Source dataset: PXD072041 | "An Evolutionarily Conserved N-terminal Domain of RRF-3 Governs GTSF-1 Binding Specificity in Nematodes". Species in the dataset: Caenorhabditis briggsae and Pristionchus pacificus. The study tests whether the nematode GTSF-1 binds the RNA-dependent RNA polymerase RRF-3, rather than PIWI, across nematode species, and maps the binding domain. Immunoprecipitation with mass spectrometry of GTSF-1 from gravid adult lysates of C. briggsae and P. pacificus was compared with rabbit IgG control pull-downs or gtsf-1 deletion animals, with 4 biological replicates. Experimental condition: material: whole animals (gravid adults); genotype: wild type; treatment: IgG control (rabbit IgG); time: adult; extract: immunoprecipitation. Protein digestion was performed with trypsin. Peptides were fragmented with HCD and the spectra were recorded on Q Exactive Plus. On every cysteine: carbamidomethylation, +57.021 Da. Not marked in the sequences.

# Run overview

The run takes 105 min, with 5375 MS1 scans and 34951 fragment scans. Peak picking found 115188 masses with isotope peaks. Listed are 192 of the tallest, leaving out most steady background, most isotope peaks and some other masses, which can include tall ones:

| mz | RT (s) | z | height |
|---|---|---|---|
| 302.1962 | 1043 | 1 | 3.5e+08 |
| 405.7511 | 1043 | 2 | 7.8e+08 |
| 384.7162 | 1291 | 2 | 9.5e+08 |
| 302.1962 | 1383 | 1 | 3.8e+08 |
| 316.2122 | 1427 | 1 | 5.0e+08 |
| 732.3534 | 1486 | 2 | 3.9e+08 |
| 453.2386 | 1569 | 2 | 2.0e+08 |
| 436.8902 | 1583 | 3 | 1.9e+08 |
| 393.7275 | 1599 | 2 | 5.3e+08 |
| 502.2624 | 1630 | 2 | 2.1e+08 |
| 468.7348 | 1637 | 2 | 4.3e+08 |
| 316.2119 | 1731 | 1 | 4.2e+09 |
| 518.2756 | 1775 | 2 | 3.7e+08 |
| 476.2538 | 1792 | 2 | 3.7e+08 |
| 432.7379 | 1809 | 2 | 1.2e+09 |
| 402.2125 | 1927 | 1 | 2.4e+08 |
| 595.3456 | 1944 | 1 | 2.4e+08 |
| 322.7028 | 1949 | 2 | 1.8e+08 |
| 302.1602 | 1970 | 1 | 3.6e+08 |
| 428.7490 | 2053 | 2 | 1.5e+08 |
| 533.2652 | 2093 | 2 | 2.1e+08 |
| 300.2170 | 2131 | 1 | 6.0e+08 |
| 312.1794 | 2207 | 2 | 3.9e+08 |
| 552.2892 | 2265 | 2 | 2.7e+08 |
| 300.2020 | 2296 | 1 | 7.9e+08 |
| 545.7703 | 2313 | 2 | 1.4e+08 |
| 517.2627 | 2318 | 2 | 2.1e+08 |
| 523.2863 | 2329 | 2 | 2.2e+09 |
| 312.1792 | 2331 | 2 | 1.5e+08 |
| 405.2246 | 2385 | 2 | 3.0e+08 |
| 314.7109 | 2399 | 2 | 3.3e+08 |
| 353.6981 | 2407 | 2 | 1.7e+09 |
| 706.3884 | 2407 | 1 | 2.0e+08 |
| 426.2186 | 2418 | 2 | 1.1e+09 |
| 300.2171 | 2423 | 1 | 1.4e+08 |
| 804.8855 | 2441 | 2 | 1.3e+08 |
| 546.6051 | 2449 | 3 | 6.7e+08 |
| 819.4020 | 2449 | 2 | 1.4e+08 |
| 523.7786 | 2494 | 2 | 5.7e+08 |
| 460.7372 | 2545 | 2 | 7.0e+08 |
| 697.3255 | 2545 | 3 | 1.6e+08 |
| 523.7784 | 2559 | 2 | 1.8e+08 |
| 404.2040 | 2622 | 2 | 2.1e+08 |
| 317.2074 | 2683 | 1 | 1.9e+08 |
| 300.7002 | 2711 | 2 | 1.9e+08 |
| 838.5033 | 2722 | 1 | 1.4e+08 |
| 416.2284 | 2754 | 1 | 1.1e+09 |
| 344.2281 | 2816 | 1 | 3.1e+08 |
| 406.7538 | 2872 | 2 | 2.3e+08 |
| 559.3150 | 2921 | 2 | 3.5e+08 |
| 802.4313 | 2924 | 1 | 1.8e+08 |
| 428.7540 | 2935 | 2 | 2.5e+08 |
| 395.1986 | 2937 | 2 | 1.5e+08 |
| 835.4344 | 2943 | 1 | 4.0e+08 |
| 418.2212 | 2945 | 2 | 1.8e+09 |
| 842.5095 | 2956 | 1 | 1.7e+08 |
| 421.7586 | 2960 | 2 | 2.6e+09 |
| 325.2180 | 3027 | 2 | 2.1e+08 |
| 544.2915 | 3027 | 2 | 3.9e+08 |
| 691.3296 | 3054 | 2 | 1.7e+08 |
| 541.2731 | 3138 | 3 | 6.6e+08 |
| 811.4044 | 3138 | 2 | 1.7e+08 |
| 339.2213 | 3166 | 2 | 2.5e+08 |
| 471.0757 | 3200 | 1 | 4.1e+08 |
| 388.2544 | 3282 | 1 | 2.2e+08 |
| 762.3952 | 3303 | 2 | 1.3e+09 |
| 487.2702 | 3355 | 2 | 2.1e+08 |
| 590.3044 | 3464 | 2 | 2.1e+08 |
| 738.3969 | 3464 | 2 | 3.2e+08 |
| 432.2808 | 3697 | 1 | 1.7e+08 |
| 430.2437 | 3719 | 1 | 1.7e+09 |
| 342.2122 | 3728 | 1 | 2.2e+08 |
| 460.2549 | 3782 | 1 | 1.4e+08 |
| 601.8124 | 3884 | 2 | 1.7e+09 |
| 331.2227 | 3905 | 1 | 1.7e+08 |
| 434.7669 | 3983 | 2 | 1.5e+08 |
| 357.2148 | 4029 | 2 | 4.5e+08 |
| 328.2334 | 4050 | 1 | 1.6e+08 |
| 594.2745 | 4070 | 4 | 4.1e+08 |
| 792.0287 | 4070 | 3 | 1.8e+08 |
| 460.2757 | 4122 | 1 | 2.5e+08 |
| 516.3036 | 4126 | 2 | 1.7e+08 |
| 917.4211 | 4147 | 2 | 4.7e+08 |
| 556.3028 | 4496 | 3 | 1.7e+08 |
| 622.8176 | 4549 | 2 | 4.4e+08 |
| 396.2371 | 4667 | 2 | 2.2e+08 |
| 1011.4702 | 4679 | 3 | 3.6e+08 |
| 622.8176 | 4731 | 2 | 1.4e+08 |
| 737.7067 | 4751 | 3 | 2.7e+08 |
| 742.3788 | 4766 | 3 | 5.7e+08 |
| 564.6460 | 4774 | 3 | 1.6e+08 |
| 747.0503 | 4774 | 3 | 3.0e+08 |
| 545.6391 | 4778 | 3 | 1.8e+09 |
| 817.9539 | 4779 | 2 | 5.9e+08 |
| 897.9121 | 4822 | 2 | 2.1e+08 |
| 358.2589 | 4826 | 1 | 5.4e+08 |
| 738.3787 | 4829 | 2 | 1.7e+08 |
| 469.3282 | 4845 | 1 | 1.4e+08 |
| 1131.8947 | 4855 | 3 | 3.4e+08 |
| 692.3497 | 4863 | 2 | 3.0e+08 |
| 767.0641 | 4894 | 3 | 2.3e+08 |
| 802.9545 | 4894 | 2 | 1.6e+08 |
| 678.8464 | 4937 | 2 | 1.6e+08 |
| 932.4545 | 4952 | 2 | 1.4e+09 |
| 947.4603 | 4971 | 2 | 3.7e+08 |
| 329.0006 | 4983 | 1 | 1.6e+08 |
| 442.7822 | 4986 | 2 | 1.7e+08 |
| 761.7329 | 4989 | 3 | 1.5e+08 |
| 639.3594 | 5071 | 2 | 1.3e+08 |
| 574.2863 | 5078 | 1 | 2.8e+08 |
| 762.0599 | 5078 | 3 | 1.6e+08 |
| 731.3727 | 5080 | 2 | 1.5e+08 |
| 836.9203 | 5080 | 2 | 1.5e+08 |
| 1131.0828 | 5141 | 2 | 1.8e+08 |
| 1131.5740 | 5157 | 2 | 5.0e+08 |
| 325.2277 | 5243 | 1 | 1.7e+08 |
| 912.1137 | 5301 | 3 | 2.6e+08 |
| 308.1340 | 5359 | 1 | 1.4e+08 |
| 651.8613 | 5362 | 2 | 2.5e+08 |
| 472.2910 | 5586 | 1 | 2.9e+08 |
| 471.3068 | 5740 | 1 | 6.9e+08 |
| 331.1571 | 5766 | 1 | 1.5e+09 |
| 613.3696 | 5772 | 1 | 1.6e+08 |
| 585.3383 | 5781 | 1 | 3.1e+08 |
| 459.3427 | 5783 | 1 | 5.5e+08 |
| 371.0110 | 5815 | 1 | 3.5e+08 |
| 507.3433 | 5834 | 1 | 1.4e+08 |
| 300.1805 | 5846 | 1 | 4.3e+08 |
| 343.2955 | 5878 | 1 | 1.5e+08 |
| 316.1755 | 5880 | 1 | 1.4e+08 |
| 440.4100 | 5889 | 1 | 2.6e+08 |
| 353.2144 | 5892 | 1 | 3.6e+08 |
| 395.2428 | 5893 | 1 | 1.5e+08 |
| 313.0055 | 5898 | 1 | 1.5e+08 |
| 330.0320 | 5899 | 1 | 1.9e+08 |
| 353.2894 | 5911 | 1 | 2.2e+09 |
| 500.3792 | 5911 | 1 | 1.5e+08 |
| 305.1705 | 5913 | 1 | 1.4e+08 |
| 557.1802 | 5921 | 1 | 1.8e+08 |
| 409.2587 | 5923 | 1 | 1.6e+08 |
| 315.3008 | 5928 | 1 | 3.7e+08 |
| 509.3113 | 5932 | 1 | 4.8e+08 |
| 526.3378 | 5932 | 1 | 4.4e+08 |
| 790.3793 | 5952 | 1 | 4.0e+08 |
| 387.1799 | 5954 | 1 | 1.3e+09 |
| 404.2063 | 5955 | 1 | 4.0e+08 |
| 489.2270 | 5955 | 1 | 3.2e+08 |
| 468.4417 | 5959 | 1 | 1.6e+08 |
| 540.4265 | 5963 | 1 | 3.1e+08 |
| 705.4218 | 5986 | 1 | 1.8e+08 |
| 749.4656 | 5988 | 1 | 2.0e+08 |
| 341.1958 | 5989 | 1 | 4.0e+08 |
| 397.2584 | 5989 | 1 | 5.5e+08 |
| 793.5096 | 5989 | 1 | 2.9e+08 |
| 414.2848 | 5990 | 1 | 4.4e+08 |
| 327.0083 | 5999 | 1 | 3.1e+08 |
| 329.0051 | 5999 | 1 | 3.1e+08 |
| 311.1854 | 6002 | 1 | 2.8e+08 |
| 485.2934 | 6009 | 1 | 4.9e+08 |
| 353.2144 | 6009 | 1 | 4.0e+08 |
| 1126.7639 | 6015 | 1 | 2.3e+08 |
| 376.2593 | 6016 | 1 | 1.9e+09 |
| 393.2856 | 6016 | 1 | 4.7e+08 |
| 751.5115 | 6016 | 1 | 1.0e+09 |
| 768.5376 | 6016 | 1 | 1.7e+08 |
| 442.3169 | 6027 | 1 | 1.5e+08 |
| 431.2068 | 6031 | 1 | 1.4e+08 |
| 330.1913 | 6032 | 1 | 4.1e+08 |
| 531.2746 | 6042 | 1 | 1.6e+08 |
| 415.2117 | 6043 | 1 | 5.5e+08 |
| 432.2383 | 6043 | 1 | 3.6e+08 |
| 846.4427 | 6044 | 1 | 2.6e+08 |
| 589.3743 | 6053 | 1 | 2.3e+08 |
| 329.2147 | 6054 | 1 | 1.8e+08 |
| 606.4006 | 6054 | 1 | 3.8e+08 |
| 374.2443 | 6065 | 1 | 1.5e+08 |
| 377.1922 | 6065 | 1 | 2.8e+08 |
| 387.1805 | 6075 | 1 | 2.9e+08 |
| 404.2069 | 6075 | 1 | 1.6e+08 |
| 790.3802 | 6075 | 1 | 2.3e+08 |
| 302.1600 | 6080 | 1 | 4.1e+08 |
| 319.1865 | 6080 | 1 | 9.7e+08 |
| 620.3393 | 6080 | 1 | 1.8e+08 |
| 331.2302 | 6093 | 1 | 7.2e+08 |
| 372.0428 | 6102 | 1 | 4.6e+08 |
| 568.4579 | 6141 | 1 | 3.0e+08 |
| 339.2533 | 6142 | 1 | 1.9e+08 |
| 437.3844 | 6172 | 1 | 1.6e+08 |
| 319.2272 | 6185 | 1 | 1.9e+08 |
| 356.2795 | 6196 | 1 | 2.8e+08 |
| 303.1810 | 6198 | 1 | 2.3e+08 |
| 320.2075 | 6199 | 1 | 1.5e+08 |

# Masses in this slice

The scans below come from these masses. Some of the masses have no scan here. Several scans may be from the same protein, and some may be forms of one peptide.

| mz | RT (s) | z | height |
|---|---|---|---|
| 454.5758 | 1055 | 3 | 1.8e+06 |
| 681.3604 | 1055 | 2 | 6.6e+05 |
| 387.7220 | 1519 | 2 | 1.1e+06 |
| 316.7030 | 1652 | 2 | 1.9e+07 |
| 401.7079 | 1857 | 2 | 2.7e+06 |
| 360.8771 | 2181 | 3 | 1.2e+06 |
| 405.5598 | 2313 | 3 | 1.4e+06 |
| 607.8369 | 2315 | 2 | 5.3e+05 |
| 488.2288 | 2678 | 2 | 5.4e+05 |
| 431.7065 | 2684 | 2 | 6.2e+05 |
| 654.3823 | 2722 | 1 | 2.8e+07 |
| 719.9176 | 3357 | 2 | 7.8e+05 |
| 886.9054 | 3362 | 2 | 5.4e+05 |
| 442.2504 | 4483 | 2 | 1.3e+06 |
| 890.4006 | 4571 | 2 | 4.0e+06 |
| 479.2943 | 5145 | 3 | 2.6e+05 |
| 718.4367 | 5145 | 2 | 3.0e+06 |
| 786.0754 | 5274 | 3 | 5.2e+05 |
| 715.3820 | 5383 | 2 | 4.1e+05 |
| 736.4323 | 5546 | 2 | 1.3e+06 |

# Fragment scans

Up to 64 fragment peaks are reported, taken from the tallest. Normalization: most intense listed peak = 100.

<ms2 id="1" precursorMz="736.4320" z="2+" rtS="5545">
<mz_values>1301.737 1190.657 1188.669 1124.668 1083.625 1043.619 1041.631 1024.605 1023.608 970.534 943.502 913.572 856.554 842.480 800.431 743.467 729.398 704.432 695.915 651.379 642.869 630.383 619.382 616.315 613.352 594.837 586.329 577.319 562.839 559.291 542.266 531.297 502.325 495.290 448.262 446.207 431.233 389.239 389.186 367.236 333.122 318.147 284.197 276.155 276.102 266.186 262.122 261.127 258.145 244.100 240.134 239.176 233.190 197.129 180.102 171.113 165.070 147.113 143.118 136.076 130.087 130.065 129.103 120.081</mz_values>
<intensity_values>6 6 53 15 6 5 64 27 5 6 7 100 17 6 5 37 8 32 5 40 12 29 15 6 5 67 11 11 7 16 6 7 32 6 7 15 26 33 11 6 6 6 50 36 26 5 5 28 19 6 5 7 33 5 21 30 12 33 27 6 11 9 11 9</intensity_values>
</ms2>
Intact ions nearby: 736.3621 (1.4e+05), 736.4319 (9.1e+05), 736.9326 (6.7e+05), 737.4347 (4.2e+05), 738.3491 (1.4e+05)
Fragment assignments: 147.11: y(1), 276.16: y(2), 389.24: y(3), 502.33: y(4), 630.38: y(5), 743.47: y(6), 856.55: y(7), 913.57: y(8), 1041.63: y(9), 1188.67: y(10), 594.84: y(10)(2+), 651.38: y(11)(2+), 171.11: b(2), 284.20: b(3), 431.23: b(4), 559.29: b(5), 616.32: b(6), 729.40: b(7), 842.48: b(8), 970.53: b(9), 1083.63: b(10), 129.10: y(1)-18, 130.09: y(1)-17, 258.15: y(2)-18, 613.35: y(5)-17, 1024.61: y(9)-17, 1124.67: y(10)-64, 562.84: y(10)-64(2+), 586.33: y(10)-17(2+), 619.38: y(11)-64(2+), 642.87: y(11)-17(2+), 266.19: b(3)-18, 367.24: b(4)-64, 495.29: b(5)-64, 542.27: b(5)-17, 143.12: a(2), 531.30: a(5), 704.43: precursor-64(2+), 261.13: int IM(ox), 276.10: int M(ox)Q, 333.12: int M(ox)QG, 389.19: int IM(ox)Q, 446.21: int IM(ox)QG
Proposed peptide: GLIM(ox)QGLLQLLEK
Estimated confidence: almost certain, 99%
From: V-type proton ATPase subunit E (WBGene00304643, A0A8R1Z9W5, Pristionchus pacificus)

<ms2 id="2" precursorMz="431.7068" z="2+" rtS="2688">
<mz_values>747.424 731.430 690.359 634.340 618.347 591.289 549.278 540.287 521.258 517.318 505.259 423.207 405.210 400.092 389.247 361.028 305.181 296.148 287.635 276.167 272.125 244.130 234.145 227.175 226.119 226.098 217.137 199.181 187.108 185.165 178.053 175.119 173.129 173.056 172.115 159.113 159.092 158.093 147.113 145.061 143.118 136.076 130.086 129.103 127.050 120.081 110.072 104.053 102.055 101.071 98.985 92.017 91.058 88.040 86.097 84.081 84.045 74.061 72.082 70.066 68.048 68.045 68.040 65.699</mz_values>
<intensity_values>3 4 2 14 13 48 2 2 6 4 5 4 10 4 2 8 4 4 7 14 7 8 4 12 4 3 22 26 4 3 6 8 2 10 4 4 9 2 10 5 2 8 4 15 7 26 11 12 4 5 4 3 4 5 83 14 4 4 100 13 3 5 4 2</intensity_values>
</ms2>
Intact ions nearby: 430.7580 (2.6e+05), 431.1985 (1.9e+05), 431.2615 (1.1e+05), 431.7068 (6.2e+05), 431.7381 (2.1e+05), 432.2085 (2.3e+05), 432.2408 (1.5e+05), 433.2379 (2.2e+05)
Fragment assignments: 175.12: y(1), 276.17: y(2), 405.21: y(3), 591.29: y(4), 296.15: y(4)(2+), 690.36: y(5), 173.06: b(2), 272.13: b(3), 158.09: y(1)-17, 287.64: y(4)-17(2+), 88.04: a(1), 145.06: a(2), 244.13: a(3), 72.08: imm. V, 74.06: imm. T, 84.05: imm. E-18, 102.06: imm. E, 159.09: imm. W
Proposed peptide: DGVWETR
Estimated confidence: highly likely, 95%
From: Mitochondrial import inner membrane translocase subunit Tim21 (WBGene00106098, A0A2A6CND6, Pristionchus pacificus)

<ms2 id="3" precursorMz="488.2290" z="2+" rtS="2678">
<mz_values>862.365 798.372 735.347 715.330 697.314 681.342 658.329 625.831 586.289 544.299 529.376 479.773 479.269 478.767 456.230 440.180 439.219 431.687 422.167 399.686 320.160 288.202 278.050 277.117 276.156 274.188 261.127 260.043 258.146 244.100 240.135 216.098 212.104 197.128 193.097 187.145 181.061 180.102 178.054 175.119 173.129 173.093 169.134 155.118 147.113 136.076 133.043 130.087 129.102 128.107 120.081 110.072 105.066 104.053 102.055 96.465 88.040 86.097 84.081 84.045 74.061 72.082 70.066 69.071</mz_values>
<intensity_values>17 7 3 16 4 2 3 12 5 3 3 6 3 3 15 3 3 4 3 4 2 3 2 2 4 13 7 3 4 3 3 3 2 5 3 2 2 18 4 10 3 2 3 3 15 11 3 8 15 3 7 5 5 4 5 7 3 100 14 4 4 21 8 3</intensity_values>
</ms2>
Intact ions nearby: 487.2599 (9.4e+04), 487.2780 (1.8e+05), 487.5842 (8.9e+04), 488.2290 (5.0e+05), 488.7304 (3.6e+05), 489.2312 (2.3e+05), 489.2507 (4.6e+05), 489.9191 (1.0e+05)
Fragment assignments: 147.11: y(1), 276.16: y(2), 439.22: y(3), 586.29: y(4), 715.33: y(5), 862.37: y(6), 431.69: y(6)(2+), 261.13: b(2), 129.10: y(1)-18, 130.09: y(1)-17, 258.15: y(2)-18, 697.31: y(5)-18, 798.37: y(6)-64, 399.69: y(6)-64(2+), 197.13: b(2)-64, 456.23: precursor-64(2+), 277.12: int EF, 440.18: int EFY, 84.05: imm. E-18, 84.08: imm. K-17, 86.10: imm. L/I, 102.06: imm. E, 104.05: imm. M, 120.08: imm. F, 136.08: imm. Y
Proposed peptide: IM(ox)EFYEK
Estimated confidence: almost certain, 99%
From: V-type proton ATPase subunit E (WBGene00304643, A0A8R1Z9W5, Pristionchus pacificus)

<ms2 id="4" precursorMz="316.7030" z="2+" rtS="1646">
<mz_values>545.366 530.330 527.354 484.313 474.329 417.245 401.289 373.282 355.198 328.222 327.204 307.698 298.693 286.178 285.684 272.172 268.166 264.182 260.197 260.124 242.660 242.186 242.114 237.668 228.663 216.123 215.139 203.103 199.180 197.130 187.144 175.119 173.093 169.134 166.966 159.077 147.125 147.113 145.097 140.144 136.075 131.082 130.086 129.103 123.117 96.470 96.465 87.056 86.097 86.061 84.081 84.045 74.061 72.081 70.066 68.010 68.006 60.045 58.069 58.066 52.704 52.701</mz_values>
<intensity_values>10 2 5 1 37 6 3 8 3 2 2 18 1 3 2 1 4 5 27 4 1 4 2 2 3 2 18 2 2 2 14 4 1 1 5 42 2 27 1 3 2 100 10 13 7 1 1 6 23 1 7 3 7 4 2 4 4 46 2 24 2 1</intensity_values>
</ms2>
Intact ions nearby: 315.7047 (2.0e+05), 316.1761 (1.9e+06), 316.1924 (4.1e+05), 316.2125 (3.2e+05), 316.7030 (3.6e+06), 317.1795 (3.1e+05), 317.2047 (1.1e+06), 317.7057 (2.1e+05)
Fragment assignments: no ion series assigned
Proposed peptide: unassigned

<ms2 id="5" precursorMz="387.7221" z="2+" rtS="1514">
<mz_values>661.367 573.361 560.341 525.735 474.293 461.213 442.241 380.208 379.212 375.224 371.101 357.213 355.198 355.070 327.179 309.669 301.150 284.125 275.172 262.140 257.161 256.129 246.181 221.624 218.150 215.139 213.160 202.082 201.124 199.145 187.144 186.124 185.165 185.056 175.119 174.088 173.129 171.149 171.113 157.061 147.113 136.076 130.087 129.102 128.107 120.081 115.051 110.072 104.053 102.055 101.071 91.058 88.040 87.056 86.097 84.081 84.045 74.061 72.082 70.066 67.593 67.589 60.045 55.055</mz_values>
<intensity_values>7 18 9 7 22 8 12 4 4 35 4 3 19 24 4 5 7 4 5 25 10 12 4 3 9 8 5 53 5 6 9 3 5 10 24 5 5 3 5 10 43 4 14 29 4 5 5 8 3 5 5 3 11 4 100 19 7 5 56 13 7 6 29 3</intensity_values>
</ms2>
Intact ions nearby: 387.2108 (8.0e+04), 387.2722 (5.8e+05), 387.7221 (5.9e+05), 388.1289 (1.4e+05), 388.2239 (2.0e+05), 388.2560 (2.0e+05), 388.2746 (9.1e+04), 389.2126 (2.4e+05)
Fragment assignments: 147.11: y(1), 262.14: y(2), 375.22: y(3), 474.29: y(4), 573.36: y(5), 202.08: b(2), 301.15: b(3), 129.10: y(1)-18, 130.09: y(1)-17, 357.21: y(3)-18, 185.06: b(2)-17, 284.13: b(3)-17, 60.05: a(1), 174.09: a(2), 379.21: precursor-17(2+), 171.15: int VV-28, 185.17: int VI-28, 199.15: int VV, 213.16: int VI, 72.08: imm. V, 84.08: imm. K-17, 86.10: imm. L/I, 87.06: imm. N, 88.04: imm. D
Proposed peptide: SNVVIDK
Estimated confidence: almost certain, 99%
From: V-type proton ATPase subunit E (WBGene00304643, A0A8R1Z9W5, Pristionchus pacificus)

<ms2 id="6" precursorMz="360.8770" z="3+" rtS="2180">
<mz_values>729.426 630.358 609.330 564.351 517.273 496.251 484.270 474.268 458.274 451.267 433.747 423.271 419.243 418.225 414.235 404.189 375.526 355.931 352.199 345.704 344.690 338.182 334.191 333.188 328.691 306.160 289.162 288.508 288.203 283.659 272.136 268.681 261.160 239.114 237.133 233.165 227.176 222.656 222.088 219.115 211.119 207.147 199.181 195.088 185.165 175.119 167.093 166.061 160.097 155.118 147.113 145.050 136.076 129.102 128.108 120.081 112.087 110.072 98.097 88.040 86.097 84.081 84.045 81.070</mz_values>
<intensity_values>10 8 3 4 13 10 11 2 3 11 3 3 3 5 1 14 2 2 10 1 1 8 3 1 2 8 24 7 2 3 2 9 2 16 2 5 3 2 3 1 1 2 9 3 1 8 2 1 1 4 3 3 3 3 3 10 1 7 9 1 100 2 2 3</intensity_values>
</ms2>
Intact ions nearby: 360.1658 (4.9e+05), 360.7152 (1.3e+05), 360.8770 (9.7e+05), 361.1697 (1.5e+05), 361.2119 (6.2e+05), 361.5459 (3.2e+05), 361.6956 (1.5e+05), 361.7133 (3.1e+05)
Fragment assignments: 175.12: y(1), 289.16: y(2), 404.19: y(3), 517.27: y(4), 630.36: y(5), 729.43: y(6), 433.75: y(7)(2+), 484.27: y(8)(2+), 352.20: b(3), 451.27: b(4), 564.35: b(5), 272.14: y(2)-17, 334.19: b(3)-18, 423.27: a(4), 199.18: int II-28, 211.12: int TH-28, 227.18: int II, 237.13: int HV, 239.11: int TH, 338.18: int THV, 86.10: imm. L/I, 88.04: imm. D, 110.07: imm. H, 112.09: imm. R-17
Proposed peptide: ITHVIIDNR
Estimated confidence: almost certain, 99%
From: Mitochondrial import inner membrane translocase subunit Tim21 (WBGene00106098, A0A2A6CND6, Pristionchus pacificus)

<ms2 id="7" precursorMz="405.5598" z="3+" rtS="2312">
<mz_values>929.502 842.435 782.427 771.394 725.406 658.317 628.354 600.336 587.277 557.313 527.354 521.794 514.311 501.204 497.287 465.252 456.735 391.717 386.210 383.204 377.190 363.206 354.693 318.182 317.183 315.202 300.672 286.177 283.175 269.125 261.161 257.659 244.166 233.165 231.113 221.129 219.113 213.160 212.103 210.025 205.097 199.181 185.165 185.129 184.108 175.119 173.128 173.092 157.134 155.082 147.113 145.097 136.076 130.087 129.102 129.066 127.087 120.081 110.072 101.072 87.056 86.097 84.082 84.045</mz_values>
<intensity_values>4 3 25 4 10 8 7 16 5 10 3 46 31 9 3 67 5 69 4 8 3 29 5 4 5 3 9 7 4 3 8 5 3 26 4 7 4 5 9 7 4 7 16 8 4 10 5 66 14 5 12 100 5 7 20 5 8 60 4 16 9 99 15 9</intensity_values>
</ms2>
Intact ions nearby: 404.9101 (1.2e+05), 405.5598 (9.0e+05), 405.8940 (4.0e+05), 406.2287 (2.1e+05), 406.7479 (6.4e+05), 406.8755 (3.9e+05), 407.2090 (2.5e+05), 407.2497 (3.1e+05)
Fragment assignments: 147.11: y(1), 514.31: y(4), 257.66: y(4)(2+), 628.35: y(5), 725.41: y(6), 363.21: y(6)(2+), 782.43: y(7), 391.72: y(7)(2+), 929.50: y(8), 465.25: y(8)(2+), 521.79: y(9)(2+), 557.31: y(10)(2+), 173.09: b(2), 286.18: b(3), 129.10: y(1)-18, 130.09: y(1)-17, 497.29: y(4)-17, 354.69: y(6)-17(2+), 383.20: y(7)-17(2+), 456.74: y(8)-17(2+), 155.08: b(2)-18, 145.10: a(2), 157.13: int AL-28, 184.11: int PN-28, 185.13: int AL, 205.10: int FG, 212.10: int PN, 233.17: int LF-28, 261.16: int LF, 269.13: int GPN, 318.18: int LFG, 84.08: imm. K-17, 86.10: imm. L/I, 87.06: imm. N, 120.08: imm. F
Proposed peptide: TALFGPNPNRK
Estimated confidence: almost certain, 99%
From: V-type proton ATPase subunit E (WBGene00304643, A0A8R1Z9W5, Pristionchus pacificus)

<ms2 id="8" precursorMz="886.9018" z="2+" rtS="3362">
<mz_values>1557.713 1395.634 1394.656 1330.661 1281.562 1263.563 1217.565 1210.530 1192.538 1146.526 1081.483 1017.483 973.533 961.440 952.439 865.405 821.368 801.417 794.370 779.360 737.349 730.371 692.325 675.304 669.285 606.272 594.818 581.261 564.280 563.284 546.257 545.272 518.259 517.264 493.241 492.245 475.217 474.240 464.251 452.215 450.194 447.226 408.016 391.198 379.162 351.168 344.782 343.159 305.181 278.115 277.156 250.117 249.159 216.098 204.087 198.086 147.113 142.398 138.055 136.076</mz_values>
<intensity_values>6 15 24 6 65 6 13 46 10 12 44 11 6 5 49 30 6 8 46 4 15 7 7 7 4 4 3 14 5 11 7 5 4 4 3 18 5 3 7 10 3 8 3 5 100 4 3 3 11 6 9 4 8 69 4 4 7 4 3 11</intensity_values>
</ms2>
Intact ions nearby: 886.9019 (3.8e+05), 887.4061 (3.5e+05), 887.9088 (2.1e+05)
Fragment assignments: 147.11: y(1), 305.18: y(3), 452.22: y(4), 581.26: y(5), 737.35: y(7), 794.37: y(8), 865.41: y(9), 952.44: y(10), 1081.48: y(11), 1210.53: y(12), 1281.56: y(13), 1394.66: y(14), 1557.71: y(15), 779.36: y(15)(2+), 216.10: b(2), 379.16: b(3), 492.25: b(4), 563.28: b(5), 692.33: b(6), 821.37: b(7), 1192.54: b(12), 517.26: y(5)-64, 730.37: y(8)-64, 1017.48: y(11)-64, 1146.53: y(12)-64, 1217.57: y(13)-64, 1263.56: y(13)-18, 198.09: b(2)-18, 474.24: b(4)-18, 475.22: b(4)-17, 545.27: b(5)-18, 546.26: b(5)-17, 675.30: b(6)-17, 351.17: a(3), 464.25: a(4), 249.16: int YL-28, 250.12: int NY-28, 277.16: int YL, 278.12: int NY, 343.16: int GGVE, 391.20: int NYL, 136.08: imm. Y
Proposed peptide: TNYLAEESAGGVEM(ox)SAK
Estimated confidence: almost certain, 99%
From: V-type proton ATPase subunit E (WBGene00304643, A0A8R1Z9W5, Pristionchus pacificus)

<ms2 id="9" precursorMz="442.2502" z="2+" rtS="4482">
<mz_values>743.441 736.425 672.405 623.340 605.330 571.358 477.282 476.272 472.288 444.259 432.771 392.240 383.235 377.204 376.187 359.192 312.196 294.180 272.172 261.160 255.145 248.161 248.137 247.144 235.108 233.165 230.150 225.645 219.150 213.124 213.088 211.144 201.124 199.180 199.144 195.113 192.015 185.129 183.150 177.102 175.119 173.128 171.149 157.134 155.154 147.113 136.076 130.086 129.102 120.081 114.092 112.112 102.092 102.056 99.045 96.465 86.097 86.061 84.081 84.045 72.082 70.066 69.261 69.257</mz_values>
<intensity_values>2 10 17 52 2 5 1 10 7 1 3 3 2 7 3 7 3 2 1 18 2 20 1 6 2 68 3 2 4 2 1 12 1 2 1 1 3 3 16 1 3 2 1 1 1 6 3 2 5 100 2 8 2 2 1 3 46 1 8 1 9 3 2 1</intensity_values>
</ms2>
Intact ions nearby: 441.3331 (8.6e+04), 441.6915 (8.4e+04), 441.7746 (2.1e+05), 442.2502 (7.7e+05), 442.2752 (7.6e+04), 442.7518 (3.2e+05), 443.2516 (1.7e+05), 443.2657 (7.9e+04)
Fragment assignments: 147.11: y(1), 248.16: y(2), 377.20: y(3), 476.27: y(4), 623.34: y(5), 736.43: y(6), 261.16: b(2), 129.10: y(1)-18, 130.09: y(1)-17, 230.15: y(2)-18, 359.19: y(3)-18, 605.33: y(5)-18, 233.17: a(2), 219.15: int FV-28, 247.14: int FV, 376.19: int FVE, 72.08: imm. V, 84.05: imm. E-18, 84.08: imm. K-17, 86.10: imm. L/I, 102.06: imm. E, 120.08: imm. F
Proposed peptide: FLFVETK
Estimated confidence: highly likely, 95%
From: Mitochondrial import inner membrane translocase subunit Tim21 (WBGene00106098, A0A2A6CND6, Pristionchus pacificus)

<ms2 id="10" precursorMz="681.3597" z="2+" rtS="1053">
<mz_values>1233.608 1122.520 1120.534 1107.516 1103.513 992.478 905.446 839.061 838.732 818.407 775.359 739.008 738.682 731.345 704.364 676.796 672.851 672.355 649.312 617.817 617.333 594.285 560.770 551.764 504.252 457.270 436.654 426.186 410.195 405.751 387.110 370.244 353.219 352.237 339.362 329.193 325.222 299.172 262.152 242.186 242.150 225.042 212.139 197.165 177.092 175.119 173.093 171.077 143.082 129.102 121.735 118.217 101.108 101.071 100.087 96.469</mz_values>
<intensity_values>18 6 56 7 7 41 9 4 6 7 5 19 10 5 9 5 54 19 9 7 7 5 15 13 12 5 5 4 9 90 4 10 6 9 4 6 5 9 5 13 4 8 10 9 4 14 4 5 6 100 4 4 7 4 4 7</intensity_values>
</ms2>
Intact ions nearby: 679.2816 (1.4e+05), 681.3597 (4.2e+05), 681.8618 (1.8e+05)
Fragment assignments: 175.12: y(1), 262.15: y(2), 504.25: y(4), 617.33: y(5), 704.36: y(6), 818.41: y(7), 905.45: y(8), 992.48: y(9), 1120.53: y(10), 560.77: y(10)(2+), 1233.61: y(11), 242.19: b(2), 370.24: b(3), 457.27: b(4), 1103.51: y(10)-17, 551.76: y(10)-18(2+), 352.24: b(3)-18, 353.22: b(3)-17, 101.11: a(1), 672.36: precursor-18(2+), 672.85: precursor-17(2+), 242.15: int IQ, 101.07: imm. Q
Proposed peptide: KIQSSNSLNQSR
Estimated confidence: almost certain, 99%
From: V-type proton ATPase subunit E (WBGene00304643, A0A8R1Z9W5, Pristionchus pacificus)

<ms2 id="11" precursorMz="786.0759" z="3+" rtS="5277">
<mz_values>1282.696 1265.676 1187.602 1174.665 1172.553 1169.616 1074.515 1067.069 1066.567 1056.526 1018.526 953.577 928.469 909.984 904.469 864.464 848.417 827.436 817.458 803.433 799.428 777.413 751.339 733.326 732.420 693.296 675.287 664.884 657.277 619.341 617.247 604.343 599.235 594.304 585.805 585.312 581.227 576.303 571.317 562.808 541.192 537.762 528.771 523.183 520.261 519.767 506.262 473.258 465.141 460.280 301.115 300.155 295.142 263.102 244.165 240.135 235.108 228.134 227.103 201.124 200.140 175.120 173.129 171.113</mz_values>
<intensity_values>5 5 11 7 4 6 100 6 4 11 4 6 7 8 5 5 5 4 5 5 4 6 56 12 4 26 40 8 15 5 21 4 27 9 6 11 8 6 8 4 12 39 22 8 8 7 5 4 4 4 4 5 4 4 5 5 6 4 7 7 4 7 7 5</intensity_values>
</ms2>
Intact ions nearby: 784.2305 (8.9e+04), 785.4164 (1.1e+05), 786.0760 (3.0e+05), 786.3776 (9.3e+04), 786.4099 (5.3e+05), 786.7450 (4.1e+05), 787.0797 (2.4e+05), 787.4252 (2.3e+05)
Fragment assignments: 460.28: y(4), 848.42: y(7), 1074.52: y(9), 537.76: y(9)(2+), 1187.60: y(10), 594.30: y(10)(2+), 799.43: b(7), 928.47: b(8), 1056.53: b(9), 528.77: b(9)(2+), 1169.62: b(10), 585.31: b(10)(2+), 1282.70: b(11), 240.14: b(2)-17, 519.77: b(9)-18(2+), 520.26: b(9)-17(2+), 576.30: b(10)-18(2+), 1265.68: b(11)-17, 300.16: int LDA
Proposed peptide: QKDQSLVEQLLPECLDALEK
Estimated confidence: highly likely, 90%
From: V-type proton ATPase subunit E (WBGene00304643, A0A8R1Z9W5, Pristionchus pacificus)

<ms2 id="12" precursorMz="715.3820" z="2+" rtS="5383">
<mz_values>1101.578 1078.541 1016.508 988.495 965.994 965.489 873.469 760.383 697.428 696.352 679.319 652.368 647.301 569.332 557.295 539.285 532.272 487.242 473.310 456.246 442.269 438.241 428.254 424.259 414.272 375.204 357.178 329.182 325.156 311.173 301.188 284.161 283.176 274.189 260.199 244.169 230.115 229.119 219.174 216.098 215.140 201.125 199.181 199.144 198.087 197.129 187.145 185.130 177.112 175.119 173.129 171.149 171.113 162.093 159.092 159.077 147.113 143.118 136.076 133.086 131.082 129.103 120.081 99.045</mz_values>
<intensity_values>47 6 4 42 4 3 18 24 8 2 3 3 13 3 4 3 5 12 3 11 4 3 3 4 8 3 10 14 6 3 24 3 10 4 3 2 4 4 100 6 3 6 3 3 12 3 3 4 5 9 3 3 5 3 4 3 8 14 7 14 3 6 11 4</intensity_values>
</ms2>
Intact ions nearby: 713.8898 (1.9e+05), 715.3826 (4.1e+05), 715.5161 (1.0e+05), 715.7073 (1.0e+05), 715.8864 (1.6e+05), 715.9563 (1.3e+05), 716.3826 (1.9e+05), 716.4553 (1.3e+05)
Fragment assignments: 175.12: y(1), 274.19: y(2), 532.27: y(4), 647.30: y(5), 760.38: y(6), 873.47: y(7), 988.50: y(8), 1101.58: y(9), 159.08: b(2), 216.10: b(3), 329.18: b(4), 442.27: b(5), 557.30: b(6), 198.09: b(3)-18, 311.17: b(4)-18, 424.26: b(5)-18, 539.29: b(6)-18, 652.37: b(7)-18, 131.08: a(2), 301.19: a(4), 414.27: a(5)
Proposed peptide: GTGILDILDEEVR
Estimated confidence: almost certain, 99%
From: Myosin motor domain-containing protein (WBGene00206056, A0A8R1YPX8, Pristionchus pacificus)

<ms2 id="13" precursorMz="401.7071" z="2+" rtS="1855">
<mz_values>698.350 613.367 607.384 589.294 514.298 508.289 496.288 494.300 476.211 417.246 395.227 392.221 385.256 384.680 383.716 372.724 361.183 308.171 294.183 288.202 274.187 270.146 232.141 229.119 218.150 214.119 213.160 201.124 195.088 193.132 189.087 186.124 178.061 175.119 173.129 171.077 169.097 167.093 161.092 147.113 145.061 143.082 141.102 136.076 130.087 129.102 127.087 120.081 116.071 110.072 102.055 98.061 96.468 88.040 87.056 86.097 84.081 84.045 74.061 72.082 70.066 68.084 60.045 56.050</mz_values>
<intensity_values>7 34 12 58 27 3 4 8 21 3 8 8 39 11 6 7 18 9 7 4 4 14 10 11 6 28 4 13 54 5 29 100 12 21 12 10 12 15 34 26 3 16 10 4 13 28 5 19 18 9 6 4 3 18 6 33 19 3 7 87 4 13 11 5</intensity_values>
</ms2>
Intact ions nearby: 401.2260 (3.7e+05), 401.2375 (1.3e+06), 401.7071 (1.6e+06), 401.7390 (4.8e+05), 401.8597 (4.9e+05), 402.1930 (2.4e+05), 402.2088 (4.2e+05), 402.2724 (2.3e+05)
Fragment assignments: 175.12: y(1), 232.14: y(2), 361.18: y(3), 476.21: y(4), 589.29: y(5), 214.12: b(2), 87.06: a(1), 186.12: a(2), 72.08: imm. V, 84.05: imm. E-18, 86.10: imm. L/I, 88.04: imm. D, 102.06: imm. E
Proposed peptide: NVLDEGR
Estimated confidence: almost certain, 98%
From: V-type proton ATPase subunit E (WBGene00304643, A0A8R1Z9W5, Pristionchus pacificus)

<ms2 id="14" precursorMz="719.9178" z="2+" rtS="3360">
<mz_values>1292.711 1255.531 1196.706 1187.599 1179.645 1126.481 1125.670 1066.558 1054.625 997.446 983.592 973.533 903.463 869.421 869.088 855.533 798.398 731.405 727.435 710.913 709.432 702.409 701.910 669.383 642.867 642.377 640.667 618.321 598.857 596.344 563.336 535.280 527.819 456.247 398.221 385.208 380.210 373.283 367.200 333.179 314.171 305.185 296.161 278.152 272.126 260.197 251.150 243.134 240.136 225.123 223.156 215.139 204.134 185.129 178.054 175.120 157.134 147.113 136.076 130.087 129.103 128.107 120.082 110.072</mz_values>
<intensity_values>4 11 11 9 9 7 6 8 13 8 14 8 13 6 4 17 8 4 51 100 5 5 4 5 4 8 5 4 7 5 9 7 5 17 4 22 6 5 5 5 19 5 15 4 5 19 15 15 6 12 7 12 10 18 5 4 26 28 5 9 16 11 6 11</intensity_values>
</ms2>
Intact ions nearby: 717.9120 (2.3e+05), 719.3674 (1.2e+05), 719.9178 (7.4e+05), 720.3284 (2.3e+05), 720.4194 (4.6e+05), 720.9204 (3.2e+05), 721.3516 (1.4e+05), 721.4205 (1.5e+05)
Fragment assignments: no ion series assigned
Proposed peptide: no reliable match

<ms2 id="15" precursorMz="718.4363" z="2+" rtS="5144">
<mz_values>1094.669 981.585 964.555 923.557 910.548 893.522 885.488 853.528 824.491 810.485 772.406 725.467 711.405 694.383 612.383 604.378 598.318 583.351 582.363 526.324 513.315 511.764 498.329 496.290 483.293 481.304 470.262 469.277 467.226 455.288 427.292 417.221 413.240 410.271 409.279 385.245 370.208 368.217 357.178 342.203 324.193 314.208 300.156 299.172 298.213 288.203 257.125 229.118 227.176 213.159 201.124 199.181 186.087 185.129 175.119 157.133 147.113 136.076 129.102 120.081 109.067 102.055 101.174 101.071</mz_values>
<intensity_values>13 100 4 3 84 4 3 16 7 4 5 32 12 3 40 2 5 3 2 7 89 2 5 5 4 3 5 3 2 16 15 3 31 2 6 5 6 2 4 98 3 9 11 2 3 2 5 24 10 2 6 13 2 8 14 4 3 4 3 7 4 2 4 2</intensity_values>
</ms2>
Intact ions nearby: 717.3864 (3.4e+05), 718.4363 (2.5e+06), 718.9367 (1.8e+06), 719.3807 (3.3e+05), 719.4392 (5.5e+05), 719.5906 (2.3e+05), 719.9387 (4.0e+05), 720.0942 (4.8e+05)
Fragment assignments: 175.12: y(1), 288.20: y(2), 513.32: y(4), 612.38: y(5), 725.47: y(6), 853.53: y(7), 910.55: y(8), 981.59: y(9), 1094.67: y(10), 604.38: y(11)(2+), 229.12: b(2), 342.20: b(3), 455.29: b(4), 526.32: b(5), 583.35: b(6), 711.41: b(7), 824.49: b(8), 923.56: b(9), 496.29: y(4)-17, 893.52: y(8)-17, 964.56: y(9)-17, 324.19: b(3)-18, 694.38: b(7)-17, 201.12: a(2), 314.21: a(3), 427.29: a(4), 498.33: a(5), 157.13: int IA-28, 185.13: int IA, 186.09: int GQ, 199.18: int LI-28, 213.16: int IV, 227.18: int LI, 257.13: int AGQ, 298.21: int LIA, 299.17: int GQI, 370.21: int IAGQ, 413.24: int DLIA, 101.07: imm. Q
Proposed peptide: LDLIAGQIVPQIR
Estimated confidence: almost certain, 99%
From: V-type proton ATPase subunit E (WBGene00304643, A0A8R1Z9W5, Pristionchus pacificus)

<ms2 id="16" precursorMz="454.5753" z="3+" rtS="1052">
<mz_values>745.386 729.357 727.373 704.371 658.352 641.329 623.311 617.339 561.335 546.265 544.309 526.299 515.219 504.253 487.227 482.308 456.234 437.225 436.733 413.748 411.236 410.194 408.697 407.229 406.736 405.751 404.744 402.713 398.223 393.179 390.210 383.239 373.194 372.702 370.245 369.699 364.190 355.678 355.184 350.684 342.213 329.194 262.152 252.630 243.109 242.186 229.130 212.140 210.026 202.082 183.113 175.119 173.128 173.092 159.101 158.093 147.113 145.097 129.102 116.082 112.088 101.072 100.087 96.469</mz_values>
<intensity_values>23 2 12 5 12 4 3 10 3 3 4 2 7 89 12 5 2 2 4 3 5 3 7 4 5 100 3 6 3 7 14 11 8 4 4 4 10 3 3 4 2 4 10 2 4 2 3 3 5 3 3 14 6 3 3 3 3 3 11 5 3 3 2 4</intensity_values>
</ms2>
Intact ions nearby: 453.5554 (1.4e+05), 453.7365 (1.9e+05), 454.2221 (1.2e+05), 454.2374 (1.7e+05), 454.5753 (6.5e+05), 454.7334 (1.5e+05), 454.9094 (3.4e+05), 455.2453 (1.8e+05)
The same neutral mass as scan 10, in a different charge state and at about the same time. Recurring here: that scan's b(2), b(3), y(1), y(2), y(4), y(5) and y(6).
Fragment assignments: 175.12: y(1), 262.15: y(2), 390.21: y(3), 504.25: y(4), 252.63: y(4)(2+), 617.34: y(5), 704.37: y(6), 242.19: b(2), 370.25: b(3), 544.31: b(5), 658.35: b(6), 745.39: b(7), 373.19: b(7)(2+), 158.09: y(1)-17, 487.23: y(4)-17, 526.30: b(5)-18, 641.33: b(6)-17, 727.37: b(7)-18, 364.19: b(7)-18(2+), 202.08: int SN, 243.11: int NQ, 101.07: imm. Q, 112.09: imm. R-17
Proposed peptide: KIQSSNSLNQSR
Estimated confidence: almost certain, 99%
From: V-type proton ATPase subunit E (WBGene00304643, A0A8R1Z9W5, Pristionchus pacificus)

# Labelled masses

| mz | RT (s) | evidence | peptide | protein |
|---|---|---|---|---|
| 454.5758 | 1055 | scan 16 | KIQSSNSLNQSR | V-type proton ATPase subunit E (A0A8R1Z9W5) |
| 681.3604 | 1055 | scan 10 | KIQSSNSLNQSR | V-type proton ATPase subunit E (A0A8R1Z9W5) |
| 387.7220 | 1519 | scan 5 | SNVVIDK | V-type proton ATPase subunit E (A0A8R1Z9W5) |
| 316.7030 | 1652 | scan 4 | no label | - |
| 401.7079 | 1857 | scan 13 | NVLDEGR | V-type proton ATPase subunit E (A0A8R1Z9W5) |
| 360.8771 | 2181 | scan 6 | ITHVIIDNR | Mitochondrial import inner membrane translocase subunit Tim21 (A0A2A6CND6) |
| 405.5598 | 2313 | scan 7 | TALFGPNPNRK | V-type proton ATPase subunit E (A0A8R1Z9W5) |
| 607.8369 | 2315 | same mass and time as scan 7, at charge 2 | TALFGPNPNRK | V-type proton ATPase subunit E (A0A8R1Z9W5) |
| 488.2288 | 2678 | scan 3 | IM(ox)EFYEK | V-type proton ATPase subunit E (A0A8R1Z9W5) |
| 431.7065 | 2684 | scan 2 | DGVWETR | Mitochondrial import inner membrane translocase subunit Tim21 (A0A2A6CND6) |
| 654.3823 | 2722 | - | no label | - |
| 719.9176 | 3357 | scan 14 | no label | - |
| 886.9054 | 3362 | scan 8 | TNYLAEESAGGVEM(ox)SAK | V-type proton ATPase subunit E (A0A8R1Z9W5) |
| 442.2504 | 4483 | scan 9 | FLFVETK | Mitochondrial import inner membrane translocase subunit Tim21 (A0A2A6CND6) |
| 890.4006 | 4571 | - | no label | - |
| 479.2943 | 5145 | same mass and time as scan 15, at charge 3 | LDLIAGQIVPQIR | V-type proton ATPase subunit E (A0A8R1Z9W5) |
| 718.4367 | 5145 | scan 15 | LDLIAGQIVPQIR | V-type proton ATPase subunit E (A0A8R1Z9W5) |
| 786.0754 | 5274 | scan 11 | QKDQSLVEQLLPECLDALEK | V-type proton ATPase subunit E (A0A8R1Z9W5) |
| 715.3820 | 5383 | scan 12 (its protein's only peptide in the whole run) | GTGILDILDEEVR | Myosin motor domain-containing protein (A0A8R1YPX8) (rests on one peptide) |
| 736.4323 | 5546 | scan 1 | GLIM(ox)QGLLQLLEK | V-type proton ATPase subunit E (A0A8R1Z9W5) |

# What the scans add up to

- Scans 1, 3, 5, 7, 8, 10, 11, 13, 15 and 16: 9 peptides of V-type proton ATPase subunit E (WBGene00304643, A0A8R1Z9W5, Pristionchus pacificus). These scans cover residues 76-82, 92-103, 116-122, 141-153, 161-180, 186-209 and 223-246 of its 249 residues.
- Scans 2, 6 and 9: 3 peptides of Mitochondrial import inner membrane translocase subunit Tim21 (WBGene00106098, A0A2A6CND6, Pristionchus pacificus). These scans cover residues 176-189 and 194-202 of its 202 residues.